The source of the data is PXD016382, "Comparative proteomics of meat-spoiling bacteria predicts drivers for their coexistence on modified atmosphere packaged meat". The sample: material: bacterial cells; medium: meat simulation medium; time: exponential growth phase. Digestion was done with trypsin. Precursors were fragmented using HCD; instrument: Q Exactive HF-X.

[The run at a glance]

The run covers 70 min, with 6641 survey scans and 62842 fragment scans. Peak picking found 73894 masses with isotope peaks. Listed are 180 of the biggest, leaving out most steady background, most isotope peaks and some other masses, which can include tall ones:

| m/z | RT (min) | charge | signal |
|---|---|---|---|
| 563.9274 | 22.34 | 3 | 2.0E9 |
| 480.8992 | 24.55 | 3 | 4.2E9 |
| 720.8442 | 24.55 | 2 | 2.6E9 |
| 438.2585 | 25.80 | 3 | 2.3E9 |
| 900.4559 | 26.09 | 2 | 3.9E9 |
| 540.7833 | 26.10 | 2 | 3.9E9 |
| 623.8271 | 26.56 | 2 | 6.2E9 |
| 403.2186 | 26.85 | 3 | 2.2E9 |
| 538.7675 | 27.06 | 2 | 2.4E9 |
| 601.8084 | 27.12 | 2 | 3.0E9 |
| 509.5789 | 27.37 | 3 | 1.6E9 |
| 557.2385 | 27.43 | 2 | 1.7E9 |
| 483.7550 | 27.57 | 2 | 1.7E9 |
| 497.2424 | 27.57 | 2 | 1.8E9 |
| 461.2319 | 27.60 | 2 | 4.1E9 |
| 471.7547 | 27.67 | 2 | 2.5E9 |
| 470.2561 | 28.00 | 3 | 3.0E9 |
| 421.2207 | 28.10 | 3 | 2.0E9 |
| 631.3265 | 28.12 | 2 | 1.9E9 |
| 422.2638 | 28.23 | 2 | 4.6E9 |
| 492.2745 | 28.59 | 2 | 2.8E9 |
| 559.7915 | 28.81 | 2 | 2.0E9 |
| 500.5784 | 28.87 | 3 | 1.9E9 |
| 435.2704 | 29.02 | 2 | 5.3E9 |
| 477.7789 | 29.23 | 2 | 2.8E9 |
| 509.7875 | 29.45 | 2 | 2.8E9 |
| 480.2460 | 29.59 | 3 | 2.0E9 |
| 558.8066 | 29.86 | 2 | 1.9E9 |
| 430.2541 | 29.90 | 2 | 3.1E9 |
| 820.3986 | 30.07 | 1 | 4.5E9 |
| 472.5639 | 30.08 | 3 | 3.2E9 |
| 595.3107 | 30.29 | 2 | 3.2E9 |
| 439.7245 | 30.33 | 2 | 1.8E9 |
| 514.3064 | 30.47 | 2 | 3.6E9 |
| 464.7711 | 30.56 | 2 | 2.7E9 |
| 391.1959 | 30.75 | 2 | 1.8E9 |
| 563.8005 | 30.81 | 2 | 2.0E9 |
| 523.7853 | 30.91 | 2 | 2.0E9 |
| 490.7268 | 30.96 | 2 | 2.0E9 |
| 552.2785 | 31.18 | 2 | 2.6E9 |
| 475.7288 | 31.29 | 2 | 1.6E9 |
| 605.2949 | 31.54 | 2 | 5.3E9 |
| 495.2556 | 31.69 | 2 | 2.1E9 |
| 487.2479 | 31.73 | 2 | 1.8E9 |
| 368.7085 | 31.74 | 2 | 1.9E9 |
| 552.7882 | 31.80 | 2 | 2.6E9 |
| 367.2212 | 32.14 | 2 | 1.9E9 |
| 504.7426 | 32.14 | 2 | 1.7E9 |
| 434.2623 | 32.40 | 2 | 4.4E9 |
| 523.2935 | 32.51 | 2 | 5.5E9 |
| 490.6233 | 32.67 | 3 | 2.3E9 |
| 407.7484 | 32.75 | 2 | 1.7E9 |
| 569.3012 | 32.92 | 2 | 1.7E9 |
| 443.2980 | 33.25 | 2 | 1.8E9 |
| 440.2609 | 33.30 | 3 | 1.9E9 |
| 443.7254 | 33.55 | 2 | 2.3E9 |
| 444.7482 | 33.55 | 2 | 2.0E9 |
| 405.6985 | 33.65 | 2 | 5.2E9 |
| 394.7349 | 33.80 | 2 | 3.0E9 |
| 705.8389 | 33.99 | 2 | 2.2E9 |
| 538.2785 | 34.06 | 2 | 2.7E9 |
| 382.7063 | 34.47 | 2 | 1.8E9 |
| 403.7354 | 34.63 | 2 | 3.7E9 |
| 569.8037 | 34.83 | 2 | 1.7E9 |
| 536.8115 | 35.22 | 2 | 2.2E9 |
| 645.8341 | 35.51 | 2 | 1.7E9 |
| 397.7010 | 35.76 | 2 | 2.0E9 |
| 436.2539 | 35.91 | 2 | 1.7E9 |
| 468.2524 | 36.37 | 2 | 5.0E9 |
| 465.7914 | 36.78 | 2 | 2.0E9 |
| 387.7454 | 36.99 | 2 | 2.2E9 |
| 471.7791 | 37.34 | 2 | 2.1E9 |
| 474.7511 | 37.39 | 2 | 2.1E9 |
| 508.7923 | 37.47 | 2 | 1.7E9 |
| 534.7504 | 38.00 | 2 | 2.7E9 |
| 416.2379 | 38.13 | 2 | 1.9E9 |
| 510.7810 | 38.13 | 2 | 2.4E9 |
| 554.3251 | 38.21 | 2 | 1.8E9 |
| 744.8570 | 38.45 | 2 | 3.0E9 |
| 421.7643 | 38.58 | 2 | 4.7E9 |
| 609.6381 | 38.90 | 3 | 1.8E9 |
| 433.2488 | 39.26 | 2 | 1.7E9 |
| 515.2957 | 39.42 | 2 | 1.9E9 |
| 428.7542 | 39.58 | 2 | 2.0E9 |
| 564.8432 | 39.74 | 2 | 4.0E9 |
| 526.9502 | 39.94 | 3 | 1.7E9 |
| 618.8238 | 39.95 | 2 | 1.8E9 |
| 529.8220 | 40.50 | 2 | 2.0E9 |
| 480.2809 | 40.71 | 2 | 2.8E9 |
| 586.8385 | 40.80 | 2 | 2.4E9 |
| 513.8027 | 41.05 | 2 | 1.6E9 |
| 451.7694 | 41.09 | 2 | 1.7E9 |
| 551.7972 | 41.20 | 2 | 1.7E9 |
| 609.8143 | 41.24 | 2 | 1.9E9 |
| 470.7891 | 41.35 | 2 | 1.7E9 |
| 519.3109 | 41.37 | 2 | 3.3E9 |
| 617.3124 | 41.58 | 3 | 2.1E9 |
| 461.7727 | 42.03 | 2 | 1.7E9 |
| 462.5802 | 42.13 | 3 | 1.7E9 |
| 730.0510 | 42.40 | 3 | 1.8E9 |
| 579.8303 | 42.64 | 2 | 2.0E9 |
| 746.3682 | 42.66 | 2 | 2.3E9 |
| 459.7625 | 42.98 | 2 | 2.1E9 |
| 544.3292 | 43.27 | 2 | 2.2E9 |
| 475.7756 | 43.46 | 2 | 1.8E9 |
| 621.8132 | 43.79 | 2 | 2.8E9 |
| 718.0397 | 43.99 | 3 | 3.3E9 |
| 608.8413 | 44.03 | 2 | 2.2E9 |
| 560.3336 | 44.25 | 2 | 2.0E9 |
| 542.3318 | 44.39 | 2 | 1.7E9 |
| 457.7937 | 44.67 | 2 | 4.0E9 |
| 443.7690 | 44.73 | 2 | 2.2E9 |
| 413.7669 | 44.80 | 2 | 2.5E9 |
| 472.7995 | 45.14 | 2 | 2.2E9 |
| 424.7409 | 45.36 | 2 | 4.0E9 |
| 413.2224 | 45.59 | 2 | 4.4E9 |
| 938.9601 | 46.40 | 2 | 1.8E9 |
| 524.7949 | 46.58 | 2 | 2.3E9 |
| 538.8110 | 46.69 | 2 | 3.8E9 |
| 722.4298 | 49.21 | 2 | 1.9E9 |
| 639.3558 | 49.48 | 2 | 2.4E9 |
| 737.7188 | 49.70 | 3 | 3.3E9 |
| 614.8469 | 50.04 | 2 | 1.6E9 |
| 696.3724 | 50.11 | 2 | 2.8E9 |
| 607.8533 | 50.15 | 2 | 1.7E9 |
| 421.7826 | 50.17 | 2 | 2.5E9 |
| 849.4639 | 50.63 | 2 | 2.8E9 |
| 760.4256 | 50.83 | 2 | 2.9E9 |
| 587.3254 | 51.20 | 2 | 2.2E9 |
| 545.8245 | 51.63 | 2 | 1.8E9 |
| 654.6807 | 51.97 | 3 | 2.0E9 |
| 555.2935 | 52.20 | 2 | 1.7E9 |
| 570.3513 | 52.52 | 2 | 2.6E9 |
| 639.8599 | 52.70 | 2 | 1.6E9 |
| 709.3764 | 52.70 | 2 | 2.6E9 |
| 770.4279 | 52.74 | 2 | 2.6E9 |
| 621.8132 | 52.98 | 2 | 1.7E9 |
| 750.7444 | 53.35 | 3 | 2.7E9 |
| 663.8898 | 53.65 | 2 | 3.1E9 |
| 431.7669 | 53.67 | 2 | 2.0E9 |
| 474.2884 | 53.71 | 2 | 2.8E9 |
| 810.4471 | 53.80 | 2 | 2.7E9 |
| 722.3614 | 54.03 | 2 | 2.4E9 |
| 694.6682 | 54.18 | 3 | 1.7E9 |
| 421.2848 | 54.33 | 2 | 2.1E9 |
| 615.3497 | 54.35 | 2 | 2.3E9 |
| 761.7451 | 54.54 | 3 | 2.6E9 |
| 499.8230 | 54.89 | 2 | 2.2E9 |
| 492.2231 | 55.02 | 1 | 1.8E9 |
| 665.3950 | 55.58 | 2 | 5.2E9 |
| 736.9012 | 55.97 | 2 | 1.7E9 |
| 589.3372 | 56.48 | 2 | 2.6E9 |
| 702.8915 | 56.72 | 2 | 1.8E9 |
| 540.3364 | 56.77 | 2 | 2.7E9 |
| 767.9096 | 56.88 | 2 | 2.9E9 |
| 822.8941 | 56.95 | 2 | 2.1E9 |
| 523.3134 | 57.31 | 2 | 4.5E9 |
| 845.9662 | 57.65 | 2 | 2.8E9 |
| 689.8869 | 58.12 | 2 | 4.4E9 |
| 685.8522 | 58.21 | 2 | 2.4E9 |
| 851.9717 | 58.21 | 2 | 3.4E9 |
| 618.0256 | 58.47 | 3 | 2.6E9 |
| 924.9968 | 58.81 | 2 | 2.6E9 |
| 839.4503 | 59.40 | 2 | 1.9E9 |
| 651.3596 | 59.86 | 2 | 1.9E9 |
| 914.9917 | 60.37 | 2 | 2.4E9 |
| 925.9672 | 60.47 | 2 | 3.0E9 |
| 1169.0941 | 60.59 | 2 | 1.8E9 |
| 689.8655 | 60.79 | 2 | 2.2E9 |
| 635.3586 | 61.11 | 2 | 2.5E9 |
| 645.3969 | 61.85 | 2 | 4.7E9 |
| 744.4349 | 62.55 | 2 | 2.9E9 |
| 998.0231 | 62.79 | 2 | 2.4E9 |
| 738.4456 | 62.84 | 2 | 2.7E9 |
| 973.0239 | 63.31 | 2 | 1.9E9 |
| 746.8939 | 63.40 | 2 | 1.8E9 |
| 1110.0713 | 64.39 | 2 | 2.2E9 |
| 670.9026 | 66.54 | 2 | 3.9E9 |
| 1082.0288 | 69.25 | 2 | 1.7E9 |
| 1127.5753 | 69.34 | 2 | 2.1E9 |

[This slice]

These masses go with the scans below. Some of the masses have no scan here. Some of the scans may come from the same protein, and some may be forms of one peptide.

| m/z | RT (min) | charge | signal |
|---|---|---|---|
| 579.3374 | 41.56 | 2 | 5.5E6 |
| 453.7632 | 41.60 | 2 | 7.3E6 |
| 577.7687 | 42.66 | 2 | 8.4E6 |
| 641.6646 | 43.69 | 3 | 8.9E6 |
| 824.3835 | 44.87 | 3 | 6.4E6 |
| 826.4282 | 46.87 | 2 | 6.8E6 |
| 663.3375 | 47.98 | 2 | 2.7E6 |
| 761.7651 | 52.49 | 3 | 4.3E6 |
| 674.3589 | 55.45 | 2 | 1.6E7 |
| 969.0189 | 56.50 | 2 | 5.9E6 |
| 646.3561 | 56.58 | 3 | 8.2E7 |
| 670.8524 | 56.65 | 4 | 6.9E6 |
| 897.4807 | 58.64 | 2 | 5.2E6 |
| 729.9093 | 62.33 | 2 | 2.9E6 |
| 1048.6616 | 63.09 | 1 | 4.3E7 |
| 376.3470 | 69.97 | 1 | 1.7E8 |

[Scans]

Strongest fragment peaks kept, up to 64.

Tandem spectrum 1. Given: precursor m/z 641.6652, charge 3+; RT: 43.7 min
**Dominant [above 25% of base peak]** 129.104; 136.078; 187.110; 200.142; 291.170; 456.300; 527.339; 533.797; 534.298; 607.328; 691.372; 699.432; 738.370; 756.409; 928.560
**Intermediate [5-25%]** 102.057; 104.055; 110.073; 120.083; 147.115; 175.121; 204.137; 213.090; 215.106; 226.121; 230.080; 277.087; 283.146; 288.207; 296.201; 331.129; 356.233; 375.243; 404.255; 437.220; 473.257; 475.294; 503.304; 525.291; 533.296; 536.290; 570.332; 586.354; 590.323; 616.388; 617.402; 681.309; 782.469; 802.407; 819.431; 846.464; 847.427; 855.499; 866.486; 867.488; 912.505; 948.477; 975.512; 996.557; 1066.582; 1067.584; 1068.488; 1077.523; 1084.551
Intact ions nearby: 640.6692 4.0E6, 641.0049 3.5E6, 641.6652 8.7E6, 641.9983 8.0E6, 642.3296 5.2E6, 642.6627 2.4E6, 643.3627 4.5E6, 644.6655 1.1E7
Leading candidate: HGEIVAMTGDGVNDAPALR
Match probability: 90%
From: Cation-transporting P-type ATPase (RAK27_14715, A0AAW9K805)
Peak identities:
* 102.06 = imm E
* 104.06 = imm M
* 110.07 = imm H
* 175.12 = y1
* 230.08 = internal GDG
* 288.21 = y2
* 331.13 = internal TGDG
* 437.22 = b4
* 456.30 = y4
* 527.34 = y5
* 536.29 = b5
* 607.33 = b6
* 738.37 = b7
* 756.41 = y7
* 912.51 = y9
* 1068.49 = b11
* 1084.55 = y11
Looks chimeric with: KMNVLLM[+15.9949]EEQTDALSGK/3 at m/z 641.66, with y1 147.12, y2 204.14, y3 291.17, y4 404.26, b4 473.26, y5 475.29, y6 590.32, y7 691.37, b6 699.43, y8 819.43, b7 846.46, y9 948.48, b8 975.51, y10 1077.52

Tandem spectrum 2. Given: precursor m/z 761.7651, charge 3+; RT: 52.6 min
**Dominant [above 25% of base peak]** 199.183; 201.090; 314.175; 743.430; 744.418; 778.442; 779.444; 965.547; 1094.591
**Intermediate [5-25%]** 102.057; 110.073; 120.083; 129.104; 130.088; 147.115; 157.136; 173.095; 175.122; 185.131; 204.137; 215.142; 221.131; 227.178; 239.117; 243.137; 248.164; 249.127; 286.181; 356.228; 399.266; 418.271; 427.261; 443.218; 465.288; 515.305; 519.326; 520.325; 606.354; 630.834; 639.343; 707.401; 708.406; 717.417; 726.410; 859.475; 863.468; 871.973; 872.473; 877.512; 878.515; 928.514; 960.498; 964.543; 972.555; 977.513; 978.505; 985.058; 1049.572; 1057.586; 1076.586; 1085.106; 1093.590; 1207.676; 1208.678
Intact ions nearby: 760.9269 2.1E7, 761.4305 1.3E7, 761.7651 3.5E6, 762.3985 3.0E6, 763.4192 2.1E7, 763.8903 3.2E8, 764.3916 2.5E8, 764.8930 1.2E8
Leading candidate: IAELLQNVESKPSPLQMTVGK selected as M+1
Match probability: 90%
From: Cation-transporting P-type ATPase (RAK27_14715, A0AAW9K805)
Peak identities:
* 102.06 = imm E
* 129.10 = y1-H2O
* 130.09 = y1-NH3
* 147.12 = y1
* 157.14 = a2
* 185.13 = b2
* 204.14 = y2
* 286.18 = a3
* 314.18 = b3
* 399.27 = a4
* 427.26 = b4
* 871.97 = y16^2
* 872.47 = y16^2+i
* 928.51 = y17^2
* 985.06 = y18^2
* 1049.57 = y19^2
* 1057.59 = y10
* 1076.59 = y20-NH3^2
* 1085.11 = y20^2
* 1207.68 = b11-H2O
* 1208.68 = b11-NH3

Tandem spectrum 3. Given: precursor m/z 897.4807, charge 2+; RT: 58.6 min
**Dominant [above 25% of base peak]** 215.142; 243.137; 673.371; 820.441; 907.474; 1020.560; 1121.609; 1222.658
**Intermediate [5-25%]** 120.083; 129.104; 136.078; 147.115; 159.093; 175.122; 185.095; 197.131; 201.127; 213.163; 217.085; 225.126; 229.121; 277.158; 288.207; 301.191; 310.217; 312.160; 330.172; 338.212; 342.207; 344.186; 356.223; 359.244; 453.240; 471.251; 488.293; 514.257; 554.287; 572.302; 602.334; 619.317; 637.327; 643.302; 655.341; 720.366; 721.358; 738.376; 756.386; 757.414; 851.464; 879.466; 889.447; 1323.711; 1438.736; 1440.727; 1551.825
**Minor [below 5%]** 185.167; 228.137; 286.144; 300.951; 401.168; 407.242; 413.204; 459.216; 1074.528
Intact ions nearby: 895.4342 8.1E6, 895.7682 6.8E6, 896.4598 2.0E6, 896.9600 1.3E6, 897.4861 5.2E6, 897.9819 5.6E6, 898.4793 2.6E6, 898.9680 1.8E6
Leading candidate: ELLDTTTLSFANEALR
Match probability: 99%
From: Cation-transporting P-type ATPase (RAK27_14715, A0AAW9K805)
Peak identities:
* 120.08 = imm F
* 175.12 = y1
* 201.13 = internal LS
* 215.14 = a2
* 217.09 = internal DT
* 225.13 = b2-H2O
* 229.12 = internal LD
* 243.14 = b2
* 288.21 = y2
* 312.16 = internal LDT-H2O
* 330.17 = internal LDT
* 338.21 = b3-H2O
* 342.21 = internal LLD
* 356.22 = b3
* 359.24 = y3
* 453.24 = b4-H2O
* 471.25 = b4
* 488.29 = y4
* 554.29 = b5-H2O
* 572.30 = b5
* 602.33 = y5
* 655.34 = b6-H2O
* 673.37 = y6
* 756.39 = b7-H2O
* 820.44 = y7
* 907.47 = y8
* 1020.56 = y9
* 1121.61 = y10
* 1222.66 = y11
* 1323.71 = y12
* 1438.74 = y13
* 1551.83 = y14

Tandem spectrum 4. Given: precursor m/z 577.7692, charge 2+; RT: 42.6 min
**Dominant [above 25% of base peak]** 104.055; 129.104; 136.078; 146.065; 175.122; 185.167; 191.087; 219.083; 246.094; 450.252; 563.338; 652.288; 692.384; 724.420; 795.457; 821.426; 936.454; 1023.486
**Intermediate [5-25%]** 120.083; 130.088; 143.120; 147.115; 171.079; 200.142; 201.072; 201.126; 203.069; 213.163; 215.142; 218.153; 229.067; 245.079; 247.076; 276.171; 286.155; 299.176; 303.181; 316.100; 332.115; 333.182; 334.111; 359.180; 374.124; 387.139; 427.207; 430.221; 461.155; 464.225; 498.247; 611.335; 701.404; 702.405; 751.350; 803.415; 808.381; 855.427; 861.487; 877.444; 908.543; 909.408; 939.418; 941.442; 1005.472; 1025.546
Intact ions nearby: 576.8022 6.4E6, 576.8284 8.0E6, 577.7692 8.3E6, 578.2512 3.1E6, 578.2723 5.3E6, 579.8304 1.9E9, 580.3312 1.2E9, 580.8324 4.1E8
Leading candidate: MSDEELFQR
Match probability: 99%
From: Cation-transporting P-type ATPase (RAK27_14715, A0AAW9K805)
Peak identities:
* 104.06 = imm M
* 120.08 = imm F
* 175.12 = y1
* 191.09 = a2
* 201.07 = b2-H2O
* 203.07 = internal SD
* 219.08 = b2
* 245.08 = internal DE
* 286.16 = y2-NH3
* 303.18 = y2
* 316.10 = b3-H2O
* 332.12 = internal SDE
* 334.11 = b3
* 374.12 = internal DEE
* 450.25 = y3
* 461.16 = internal SDEE
* 563.34 = y4
* 692.38 = y5
* 803.42 = y6-H2O
* 821.43 = y6
* 936.45 = y7
* 1005.47 = y8-H2O
* 1023.49 = y8
Looks chimeric with: DMTGVGMMDAK/2 at m/z 578.25, with y1 147.12, y2 218.15, b2 247.08, y3 333.18, y4 464.23, y6 652.29, y8 808.38

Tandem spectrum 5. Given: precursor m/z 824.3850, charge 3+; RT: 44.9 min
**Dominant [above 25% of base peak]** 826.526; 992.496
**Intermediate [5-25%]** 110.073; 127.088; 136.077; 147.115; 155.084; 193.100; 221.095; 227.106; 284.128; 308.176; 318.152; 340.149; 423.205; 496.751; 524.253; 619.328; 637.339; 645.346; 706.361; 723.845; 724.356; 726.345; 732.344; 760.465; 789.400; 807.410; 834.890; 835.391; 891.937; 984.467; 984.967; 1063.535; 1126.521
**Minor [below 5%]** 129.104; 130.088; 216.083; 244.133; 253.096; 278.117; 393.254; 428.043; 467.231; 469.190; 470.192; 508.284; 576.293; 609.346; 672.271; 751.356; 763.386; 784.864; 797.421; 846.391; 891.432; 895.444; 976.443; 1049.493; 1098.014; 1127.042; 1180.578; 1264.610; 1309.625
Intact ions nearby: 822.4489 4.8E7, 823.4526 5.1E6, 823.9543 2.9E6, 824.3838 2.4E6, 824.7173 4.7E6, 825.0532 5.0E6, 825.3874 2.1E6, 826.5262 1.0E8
Leading candidate: GYGPEGEITSTDSNAPSYHDFVK
Match probability: 99%
From: Cation-transporting P-type ATPase (RAK27_14715, A0AAW9K805)
Peak identities:
* 110.07 = imm H
* 129.10 = y1-H2O
* 130.09 = y1-NH3
* 136.08 = imm Y
* 147.12 = y1
* 193.10 = a2
* 221.10 = b2
* 278.12 = b3
* 284.13 = internal GPE
* 393.25 = y3
* 496.75 = y8^2
* 508.28 = y4
* 645.35 = y5
* 672.27 = b7-H2O
* 834.89 = y15^2
* 835.39 = y15^2+i
* 891.43 = y16^2
* 891.94 = y16^2+i
* 895.44 = y7
* 984.47 = y18^2
* 984.97 = y18^2+i
* 992.50 = y8
* 1063.54 = y9
* 1264.61 = y11
Looks chimeric with: MAHEETGFGIWQDK/2 at m/z 824.89, with b3 340.15, b4 469.19, y10 1180.58, y11 1309.63

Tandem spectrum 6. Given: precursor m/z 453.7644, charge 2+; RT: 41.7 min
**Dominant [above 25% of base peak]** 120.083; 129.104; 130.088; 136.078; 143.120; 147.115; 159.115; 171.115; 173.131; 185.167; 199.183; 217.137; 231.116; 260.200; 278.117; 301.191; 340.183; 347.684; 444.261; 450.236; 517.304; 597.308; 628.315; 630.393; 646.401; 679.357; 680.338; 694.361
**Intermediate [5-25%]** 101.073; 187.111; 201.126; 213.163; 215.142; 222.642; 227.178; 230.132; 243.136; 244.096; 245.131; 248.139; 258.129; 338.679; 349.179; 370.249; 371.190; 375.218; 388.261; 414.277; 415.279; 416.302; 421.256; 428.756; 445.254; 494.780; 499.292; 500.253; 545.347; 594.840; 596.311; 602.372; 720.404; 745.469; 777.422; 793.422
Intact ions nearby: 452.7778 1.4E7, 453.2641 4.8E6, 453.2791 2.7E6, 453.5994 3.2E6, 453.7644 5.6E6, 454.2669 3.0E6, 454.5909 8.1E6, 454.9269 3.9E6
Leading candidate: QFLEQIK selected as M+1
Match probability: 90%
Peak identities:
* 101.07 = a1
* 120.08 = imm F
* 129.10 = y1-H2O
* 130.09 = y1-NH3
* 147.12 = y1
* 258.13 = b2-H2O
* 260.20 = y2
* 370.25 = y3-H2O
* 388.26 = y3
* 444.26 = precursor-H2O^2
* 499.29 = y4-H2O
* 500.25 = b4-H2O
* 517.30 = y4
* 628.32 = b5-H2O
* 630.39 = y5
Looks chimeric with: GLTVDQVTELRK/3 at m/z 453.60, with b2 171.12, y3 416.30, y4 545.35, y5 646.40, y6 745.47

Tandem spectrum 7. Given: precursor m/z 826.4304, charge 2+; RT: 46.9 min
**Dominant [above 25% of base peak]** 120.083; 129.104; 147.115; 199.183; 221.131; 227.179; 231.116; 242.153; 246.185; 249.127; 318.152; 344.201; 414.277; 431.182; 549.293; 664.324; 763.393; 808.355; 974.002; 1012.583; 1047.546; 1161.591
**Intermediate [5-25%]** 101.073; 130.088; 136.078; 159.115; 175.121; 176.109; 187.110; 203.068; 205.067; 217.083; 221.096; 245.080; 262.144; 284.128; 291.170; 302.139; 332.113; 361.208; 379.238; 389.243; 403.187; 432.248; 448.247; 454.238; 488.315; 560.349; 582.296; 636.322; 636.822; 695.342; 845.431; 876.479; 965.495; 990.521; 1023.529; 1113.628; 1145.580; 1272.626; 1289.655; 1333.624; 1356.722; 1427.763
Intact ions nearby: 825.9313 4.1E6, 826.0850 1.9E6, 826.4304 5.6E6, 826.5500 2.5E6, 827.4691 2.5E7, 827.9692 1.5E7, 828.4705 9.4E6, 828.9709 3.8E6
Leading candidate: FTLQNGNLVDTSDVK selected as M+1
Match probability: 98%
From: Cation-transporting P-type ATPase (RAK27_14715, A0AAW9K805)
Peak identities:
* 101.07 = imm Q
* 120.08 = imm F
* 129.10 = y1-H2O
* 130.09 = y1-NH3
* 147.12 = y1
* 221.13 = a2
* 231.12 = b2-H2O
* 246.19 = y2
* 249.13 = b2
* 284.13 = internal SDV-H2O
* 302.14 = internal SDV
* 344.20 = b3-H2O
* 403.19 = internal VDTS
* 448.25 = y4
* 549.29 = y5
* 636.32 = y12-H2O^2
* 636.82 = y12-NH3^2
* 664.32 = y6
* 763.39 = y7
* 876.48 = y8
* 990.52 = y9
* 1047.55 = y10
* 1161.59 = y11
* 1289.66 = y12

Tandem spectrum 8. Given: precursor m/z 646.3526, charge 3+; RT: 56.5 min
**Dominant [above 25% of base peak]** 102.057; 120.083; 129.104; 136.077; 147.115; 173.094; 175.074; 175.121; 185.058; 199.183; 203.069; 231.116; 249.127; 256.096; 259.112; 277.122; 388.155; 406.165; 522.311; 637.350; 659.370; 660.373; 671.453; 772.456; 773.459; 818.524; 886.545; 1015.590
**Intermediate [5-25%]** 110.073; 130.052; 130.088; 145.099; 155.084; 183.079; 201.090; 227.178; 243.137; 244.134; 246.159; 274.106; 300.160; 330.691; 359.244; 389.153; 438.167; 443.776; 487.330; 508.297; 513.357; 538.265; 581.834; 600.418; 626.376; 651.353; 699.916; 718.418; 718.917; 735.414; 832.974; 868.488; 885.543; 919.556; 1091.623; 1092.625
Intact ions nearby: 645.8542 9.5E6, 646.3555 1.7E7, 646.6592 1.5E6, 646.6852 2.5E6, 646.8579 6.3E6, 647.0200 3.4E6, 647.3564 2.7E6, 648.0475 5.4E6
Leading candidate: DSADLILLDDKFTTIEK
Match probability: 90%
From: Cation-transporting P-type ATPase (RAK27_14715, A0AAW9K805)
Peak identities:
* 120.08 = imm F
* 129.10 = y1-H2O
* 130.09 = y1-NH3
* 147.12 = y1
* 175.07 = a2
* 185.06 = b2-H2O
* 203.07 = b2
* 256.10 = b3-H2O
* 274.11 = b3
* 718.42 = y12^2
* 718.92 = y12^2+i

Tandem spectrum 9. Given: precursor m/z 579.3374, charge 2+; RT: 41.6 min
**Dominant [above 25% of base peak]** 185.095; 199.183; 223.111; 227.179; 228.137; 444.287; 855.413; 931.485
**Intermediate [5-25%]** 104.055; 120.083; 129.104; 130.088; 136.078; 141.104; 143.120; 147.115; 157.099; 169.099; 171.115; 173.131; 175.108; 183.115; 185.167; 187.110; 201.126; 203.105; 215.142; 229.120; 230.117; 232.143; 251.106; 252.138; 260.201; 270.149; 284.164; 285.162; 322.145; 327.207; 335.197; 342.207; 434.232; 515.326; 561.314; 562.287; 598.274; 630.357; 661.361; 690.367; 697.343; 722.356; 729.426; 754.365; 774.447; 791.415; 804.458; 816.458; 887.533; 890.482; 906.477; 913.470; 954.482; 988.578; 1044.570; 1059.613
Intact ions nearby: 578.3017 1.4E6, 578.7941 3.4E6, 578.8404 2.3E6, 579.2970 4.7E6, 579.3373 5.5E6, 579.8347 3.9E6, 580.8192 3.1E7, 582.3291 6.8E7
Leading candidate: IIDSVDAPSIK
Match probability: 90%
From: Cation-transporting P-type ATPase (RAK27_14715, A0AAW9K805)
Peak identities:
* 129.10 = y1-H2O
* 130.09 = y1-NH3
* 147.12 = y1
* 199.18 = a2
* 227.18 = b2
* 260.20 = y2
* 342.21 = b3
* 444.29 = y4
* 515.33 = y5
* 630.36 = y6
* 729.43 = y7
* 816.46 = y8
* 913.47 = y9-H2O
* 931.49 = y9
* 1044.57 = y10

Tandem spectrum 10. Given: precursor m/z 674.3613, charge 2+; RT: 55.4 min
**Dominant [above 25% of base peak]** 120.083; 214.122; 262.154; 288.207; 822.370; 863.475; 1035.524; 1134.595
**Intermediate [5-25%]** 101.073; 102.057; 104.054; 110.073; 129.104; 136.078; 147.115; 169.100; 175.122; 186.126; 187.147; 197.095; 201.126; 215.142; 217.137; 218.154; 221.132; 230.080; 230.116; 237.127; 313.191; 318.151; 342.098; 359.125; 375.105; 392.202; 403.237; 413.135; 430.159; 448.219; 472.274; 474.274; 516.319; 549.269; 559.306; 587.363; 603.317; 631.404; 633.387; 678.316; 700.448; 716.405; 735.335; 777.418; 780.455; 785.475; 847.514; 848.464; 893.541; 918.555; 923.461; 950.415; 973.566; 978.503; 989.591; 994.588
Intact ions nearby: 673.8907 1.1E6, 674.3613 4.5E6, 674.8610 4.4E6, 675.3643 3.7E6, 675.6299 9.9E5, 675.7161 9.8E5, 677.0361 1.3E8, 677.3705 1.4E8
Leading candidate: VNVGDFIEADIR
Match probability: 99%
From: Cation-transporting P-type ATPase (RAK27_14715, A0AAW9K805)
Peak identities:
* 102.06 = imm E
* 120.08 = imm F
* 175.12 = y1
* 186.13 = a2
* 197.10 = b2-NH3
* 214.12 = b2
* 288.21 = y2
* 313.19 = b3
* 403.24 = y3
* 474.27 = y4
* 603.32 = y5
* 716.41 = y6
* 863.48 = y7
* 978.50 = y8
* 1035.52 = y9
* 1134.60 = y10

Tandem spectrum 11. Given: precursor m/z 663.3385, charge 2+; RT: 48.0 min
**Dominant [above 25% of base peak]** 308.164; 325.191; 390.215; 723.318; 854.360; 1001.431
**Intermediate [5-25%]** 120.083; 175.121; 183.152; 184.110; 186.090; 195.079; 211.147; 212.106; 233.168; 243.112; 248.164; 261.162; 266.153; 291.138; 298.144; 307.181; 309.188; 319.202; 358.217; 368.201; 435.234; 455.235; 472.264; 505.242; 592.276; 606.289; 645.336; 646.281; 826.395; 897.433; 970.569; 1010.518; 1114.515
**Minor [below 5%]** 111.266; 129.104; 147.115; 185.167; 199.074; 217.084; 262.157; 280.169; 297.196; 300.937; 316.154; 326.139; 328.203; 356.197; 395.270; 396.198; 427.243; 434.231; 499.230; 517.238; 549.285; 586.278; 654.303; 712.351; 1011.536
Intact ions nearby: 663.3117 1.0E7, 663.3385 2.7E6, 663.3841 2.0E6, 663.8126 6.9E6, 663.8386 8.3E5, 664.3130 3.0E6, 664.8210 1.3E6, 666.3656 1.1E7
Leading candidate: ESVLANYTWSR
Match probability: 90%
From: Cation-transporting P-type ATPase (RAK27_14715, A0AAW9K805)
Peak identities:
* 175.12 = y1
* 199.07 = b2-H2O
* 217.08 = b2
* 262.16 = y2
* 298.14 = b3-H2O
* 316.15 = b3
* 549.29 = y4
* 712.35 = y5
* 826.40 = y6
* 897.43 = y7
* 1010.52 = y8
Looks chimeric with: NPIFMMSDSGAR/2 at m/z 663.31, with b2 212.11, b3 325.19, y4 390.22, b4 472.26, y5 505.24, y6 592.28, y7 723.32, y8 854.36, y9 1001.43, y10 1114.52

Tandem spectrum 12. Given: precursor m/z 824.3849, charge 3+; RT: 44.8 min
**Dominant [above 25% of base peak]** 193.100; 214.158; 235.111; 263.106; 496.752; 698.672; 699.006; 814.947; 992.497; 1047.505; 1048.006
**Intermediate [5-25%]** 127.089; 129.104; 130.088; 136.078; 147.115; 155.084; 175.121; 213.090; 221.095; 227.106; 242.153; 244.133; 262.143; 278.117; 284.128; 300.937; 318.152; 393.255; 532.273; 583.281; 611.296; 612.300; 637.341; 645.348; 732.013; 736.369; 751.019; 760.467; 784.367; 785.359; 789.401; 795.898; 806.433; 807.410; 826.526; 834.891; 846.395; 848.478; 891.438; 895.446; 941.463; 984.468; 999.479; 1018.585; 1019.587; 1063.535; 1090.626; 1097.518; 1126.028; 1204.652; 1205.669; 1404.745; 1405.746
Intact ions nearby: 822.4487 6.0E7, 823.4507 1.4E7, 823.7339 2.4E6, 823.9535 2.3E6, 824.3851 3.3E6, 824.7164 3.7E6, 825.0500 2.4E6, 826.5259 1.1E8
Same precursor as scan 5 and at about the same time. Shared peaks include that scan's y5, y7, y8, y8^2, y9, y15^2, y16^2 and y18^2.
Leading candidate: GYGPEGEITSTDSNAPSYHDFVK
Match probability: 99%
From: Cation-transporting P-type ATPase (RAK27_14715, A0AAW9K805)
Peak identities:
* 129.10 = y1-H2O
* 130.09 = y1-NH3
* 136.08 = imm Y
* 147.12 = y1
* 193.10 = a2
* 221.10 = b2
* 278.12 = b3
* 284.13 = internal GPE
* 318.15 = internal YGP
* 393.26 = y3
* 496.75 = y8^2
* 532.27 = y9^2
* 645.35 = y5
* 732.01 = y20^3
* 751.02 = y21^3
* 784.37 = y14^2
* 785.36 = b8-H2O
* 834.89 = y15^2
* 891.44 = y16^2
* 895.45 = y7
* 984.47 = y18^2
* 992.50 = y8
* 1063.54 = y9
* 1097.52 = y20^2
* 1126.03 = y21^2

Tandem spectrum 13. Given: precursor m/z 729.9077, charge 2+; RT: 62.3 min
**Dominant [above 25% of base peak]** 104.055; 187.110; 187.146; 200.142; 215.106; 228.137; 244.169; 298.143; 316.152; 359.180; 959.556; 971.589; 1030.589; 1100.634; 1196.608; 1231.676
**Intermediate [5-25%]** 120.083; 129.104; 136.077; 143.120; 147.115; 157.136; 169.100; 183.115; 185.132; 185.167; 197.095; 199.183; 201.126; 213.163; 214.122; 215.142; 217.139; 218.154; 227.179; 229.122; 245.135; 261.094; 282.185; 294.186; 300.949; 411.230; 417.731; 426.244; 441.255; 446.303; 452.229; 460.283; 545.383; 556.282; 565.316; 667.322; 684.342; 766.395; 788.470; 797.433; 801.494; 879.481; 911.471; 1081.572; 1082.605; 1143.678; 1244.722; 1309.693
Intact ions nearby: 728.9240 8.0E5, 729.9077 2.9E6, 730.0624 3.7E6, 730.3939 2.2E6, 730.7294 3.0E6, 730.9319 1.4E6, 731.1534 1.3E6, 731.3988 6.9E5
Leading candidate: NLMEGLDLIEIAK
Match probability: 99%
From: Helix-turn-helix domain-containing protein (RAK27_17485, A0AAW9K3T1)
Peak identities:
* 104.06 = imm M
* 129.10 = y1-H2O
* 147.12 = y1
* 200.14 = a2
* 201.13 = y2-NH3
* 218.15 = y2
* 228.14 = b2
* 359.18 = b3
* 460.28 = y4
* 971.59 = y9
* 1100.63 = y10
* 1231.68 = y11

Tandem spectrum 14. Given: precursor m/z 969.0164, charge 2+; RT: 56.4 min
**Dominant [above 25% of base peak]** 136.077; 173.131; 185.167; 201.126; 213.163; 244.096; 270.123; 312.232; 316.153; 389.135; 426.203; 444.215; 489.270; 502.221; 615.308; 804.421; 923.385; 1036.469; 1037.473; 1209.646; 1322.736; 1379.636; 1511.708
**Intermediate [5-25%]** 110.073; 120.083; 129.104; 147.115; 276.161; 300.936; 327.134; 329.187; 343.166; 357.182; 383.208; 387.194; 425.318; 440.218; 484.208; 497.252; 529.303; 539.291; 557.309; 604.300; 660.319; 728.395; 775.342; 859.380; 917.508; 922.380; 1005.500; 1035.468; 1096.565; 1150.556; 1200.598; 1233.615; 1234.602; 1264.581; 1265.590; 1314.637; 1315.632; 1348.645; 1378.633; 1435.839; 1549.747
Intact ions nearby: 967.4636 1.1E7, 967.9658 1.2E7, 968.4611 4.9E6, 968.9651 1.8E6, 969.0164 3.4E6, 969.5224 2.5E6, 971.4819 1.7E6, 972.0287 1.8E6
Leading candidate: DSADLILLDDKFTTIEK
Match probability: 90%
From: Cation-transporting P-type ATPase (RAK27_14715, A0AAW9K805)
Peak identities:
* 120.08 = imm F
* 129.10 = y1-H2O
* 147.12 = y1
* 276.16 = y2
* 389.14 = b4
* 484.21 = b5-H2O
* 502.22 = b5
* 615.31 = b6
* 728.40 = b7
* 1096.57 = y9
* 1209.65 = y10
* 1322.74 = y11
Looks chimeric with: LVVLYDSNDISLDGPTSK/2 at m/z 968.51, with b2 213.16, b3 312.23, b4 425.32, y5 489.27, y6 604.30, y8 804.42, y9 917.51, y12 1233.62, y13 1348.65, y14 1511.71

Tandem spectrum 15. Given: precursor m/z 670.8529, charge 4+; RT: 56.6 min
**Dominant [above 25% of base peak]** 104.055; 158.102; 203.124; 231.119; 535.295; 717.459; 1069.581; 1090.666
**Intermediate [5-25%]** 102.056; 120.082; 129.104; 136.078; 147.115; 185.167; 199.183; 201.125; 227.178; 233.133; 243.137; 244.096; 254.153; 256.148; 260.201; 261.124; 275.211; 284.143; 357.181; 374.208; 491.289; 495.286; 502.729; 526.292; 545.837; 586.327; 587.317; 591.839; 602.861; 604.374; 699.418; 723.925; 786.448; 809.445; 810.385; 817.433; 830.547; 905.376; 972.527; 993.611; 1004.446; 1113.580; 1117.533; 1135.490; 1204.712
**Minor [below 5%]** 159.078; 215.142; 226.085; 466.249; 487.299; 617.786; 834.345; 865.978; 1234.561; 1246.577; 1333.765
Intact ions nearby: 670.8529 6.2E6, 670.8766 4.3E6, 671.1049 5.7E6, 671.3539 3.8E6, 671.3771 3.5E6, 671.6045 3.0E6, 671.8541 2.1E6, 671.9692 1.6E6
Leading candidate: none found

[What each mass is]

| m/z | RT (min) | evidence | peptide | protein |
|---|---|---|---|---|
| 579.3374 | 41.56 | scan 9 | IIDSVDAPSIK | Cation-transporting P-type ATPase (A0AAW9K805) |
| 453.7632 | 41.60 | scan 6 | QFLEQIK selected as M+1 | - |
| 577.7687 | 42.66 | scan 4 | MSDEELFQR | Cation-transporting P-type ATPase (A0AAW9K805) |
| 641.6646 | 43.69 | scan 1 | HGEIVAMTGDGVNDAPALR | Cation-transporting P-type ATPase (A0AAW9K805) |
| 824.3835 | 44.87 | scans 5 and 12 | GYGPEGEITSTDSNAPSYHDFVK | Cation-transporting P-type ATPase (A0AAW9K805) |
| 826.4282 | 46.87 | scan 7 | FTLQNGNLVDTSDVK selected as M+1 | Cation-transporting P-type ATPase (A0AAW9K805) |
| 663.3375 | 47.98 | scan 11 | ESVLANYTWSR | Cation-transporting P-type ATPase (A0AAW9K805) |
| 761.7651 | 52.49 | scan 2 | IAELLQNVESKPSPLQMTVGK selected as M+1 | Cation-transporting P-type ATPase (A0AAW9K805) |
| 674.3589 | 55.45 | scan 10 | VNVGDFIEADIR | Cation-transporting P-type ATPase (A0AAW9K805) |
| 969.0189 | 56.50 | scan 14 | DSADLILLDDKFTTIEK | Cation-transporting P-type ATPase (A0AAW9K805) |
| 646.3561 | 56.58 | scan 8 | DSADLILLDDKFTTIEK | Cation-transporting P-type ATPase (A0AAW9K805) |
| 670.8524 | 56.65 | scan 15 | no label | - |
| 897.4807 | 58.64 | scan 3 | ELLDTTTLSFANEALR | Cation-transporting P-type ATPase (A0AAW9K805) |
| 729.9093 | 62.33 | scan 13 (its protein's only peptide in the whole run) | NLMEGLDLIEIAK | Helix-turn-helix domain-containing protein (A0AAW9K3T1) (rests on one peptide) |
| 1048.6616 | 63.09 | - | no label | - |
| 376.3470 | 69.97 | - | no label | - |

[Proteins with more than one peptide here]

- Scans 1, 2, 3, 4, 5, 7, 8, 9, 10, 11, 12 and 14: 10 peptides of Cation-transporting P-type ATPase (RAK27_14715, A0AAW9K805). These scans cover residues 155-166, 234-254, 377-399, 488-518, 594-604, 611-619, 644-662, 680-696 and 786-796 of its 921 residues.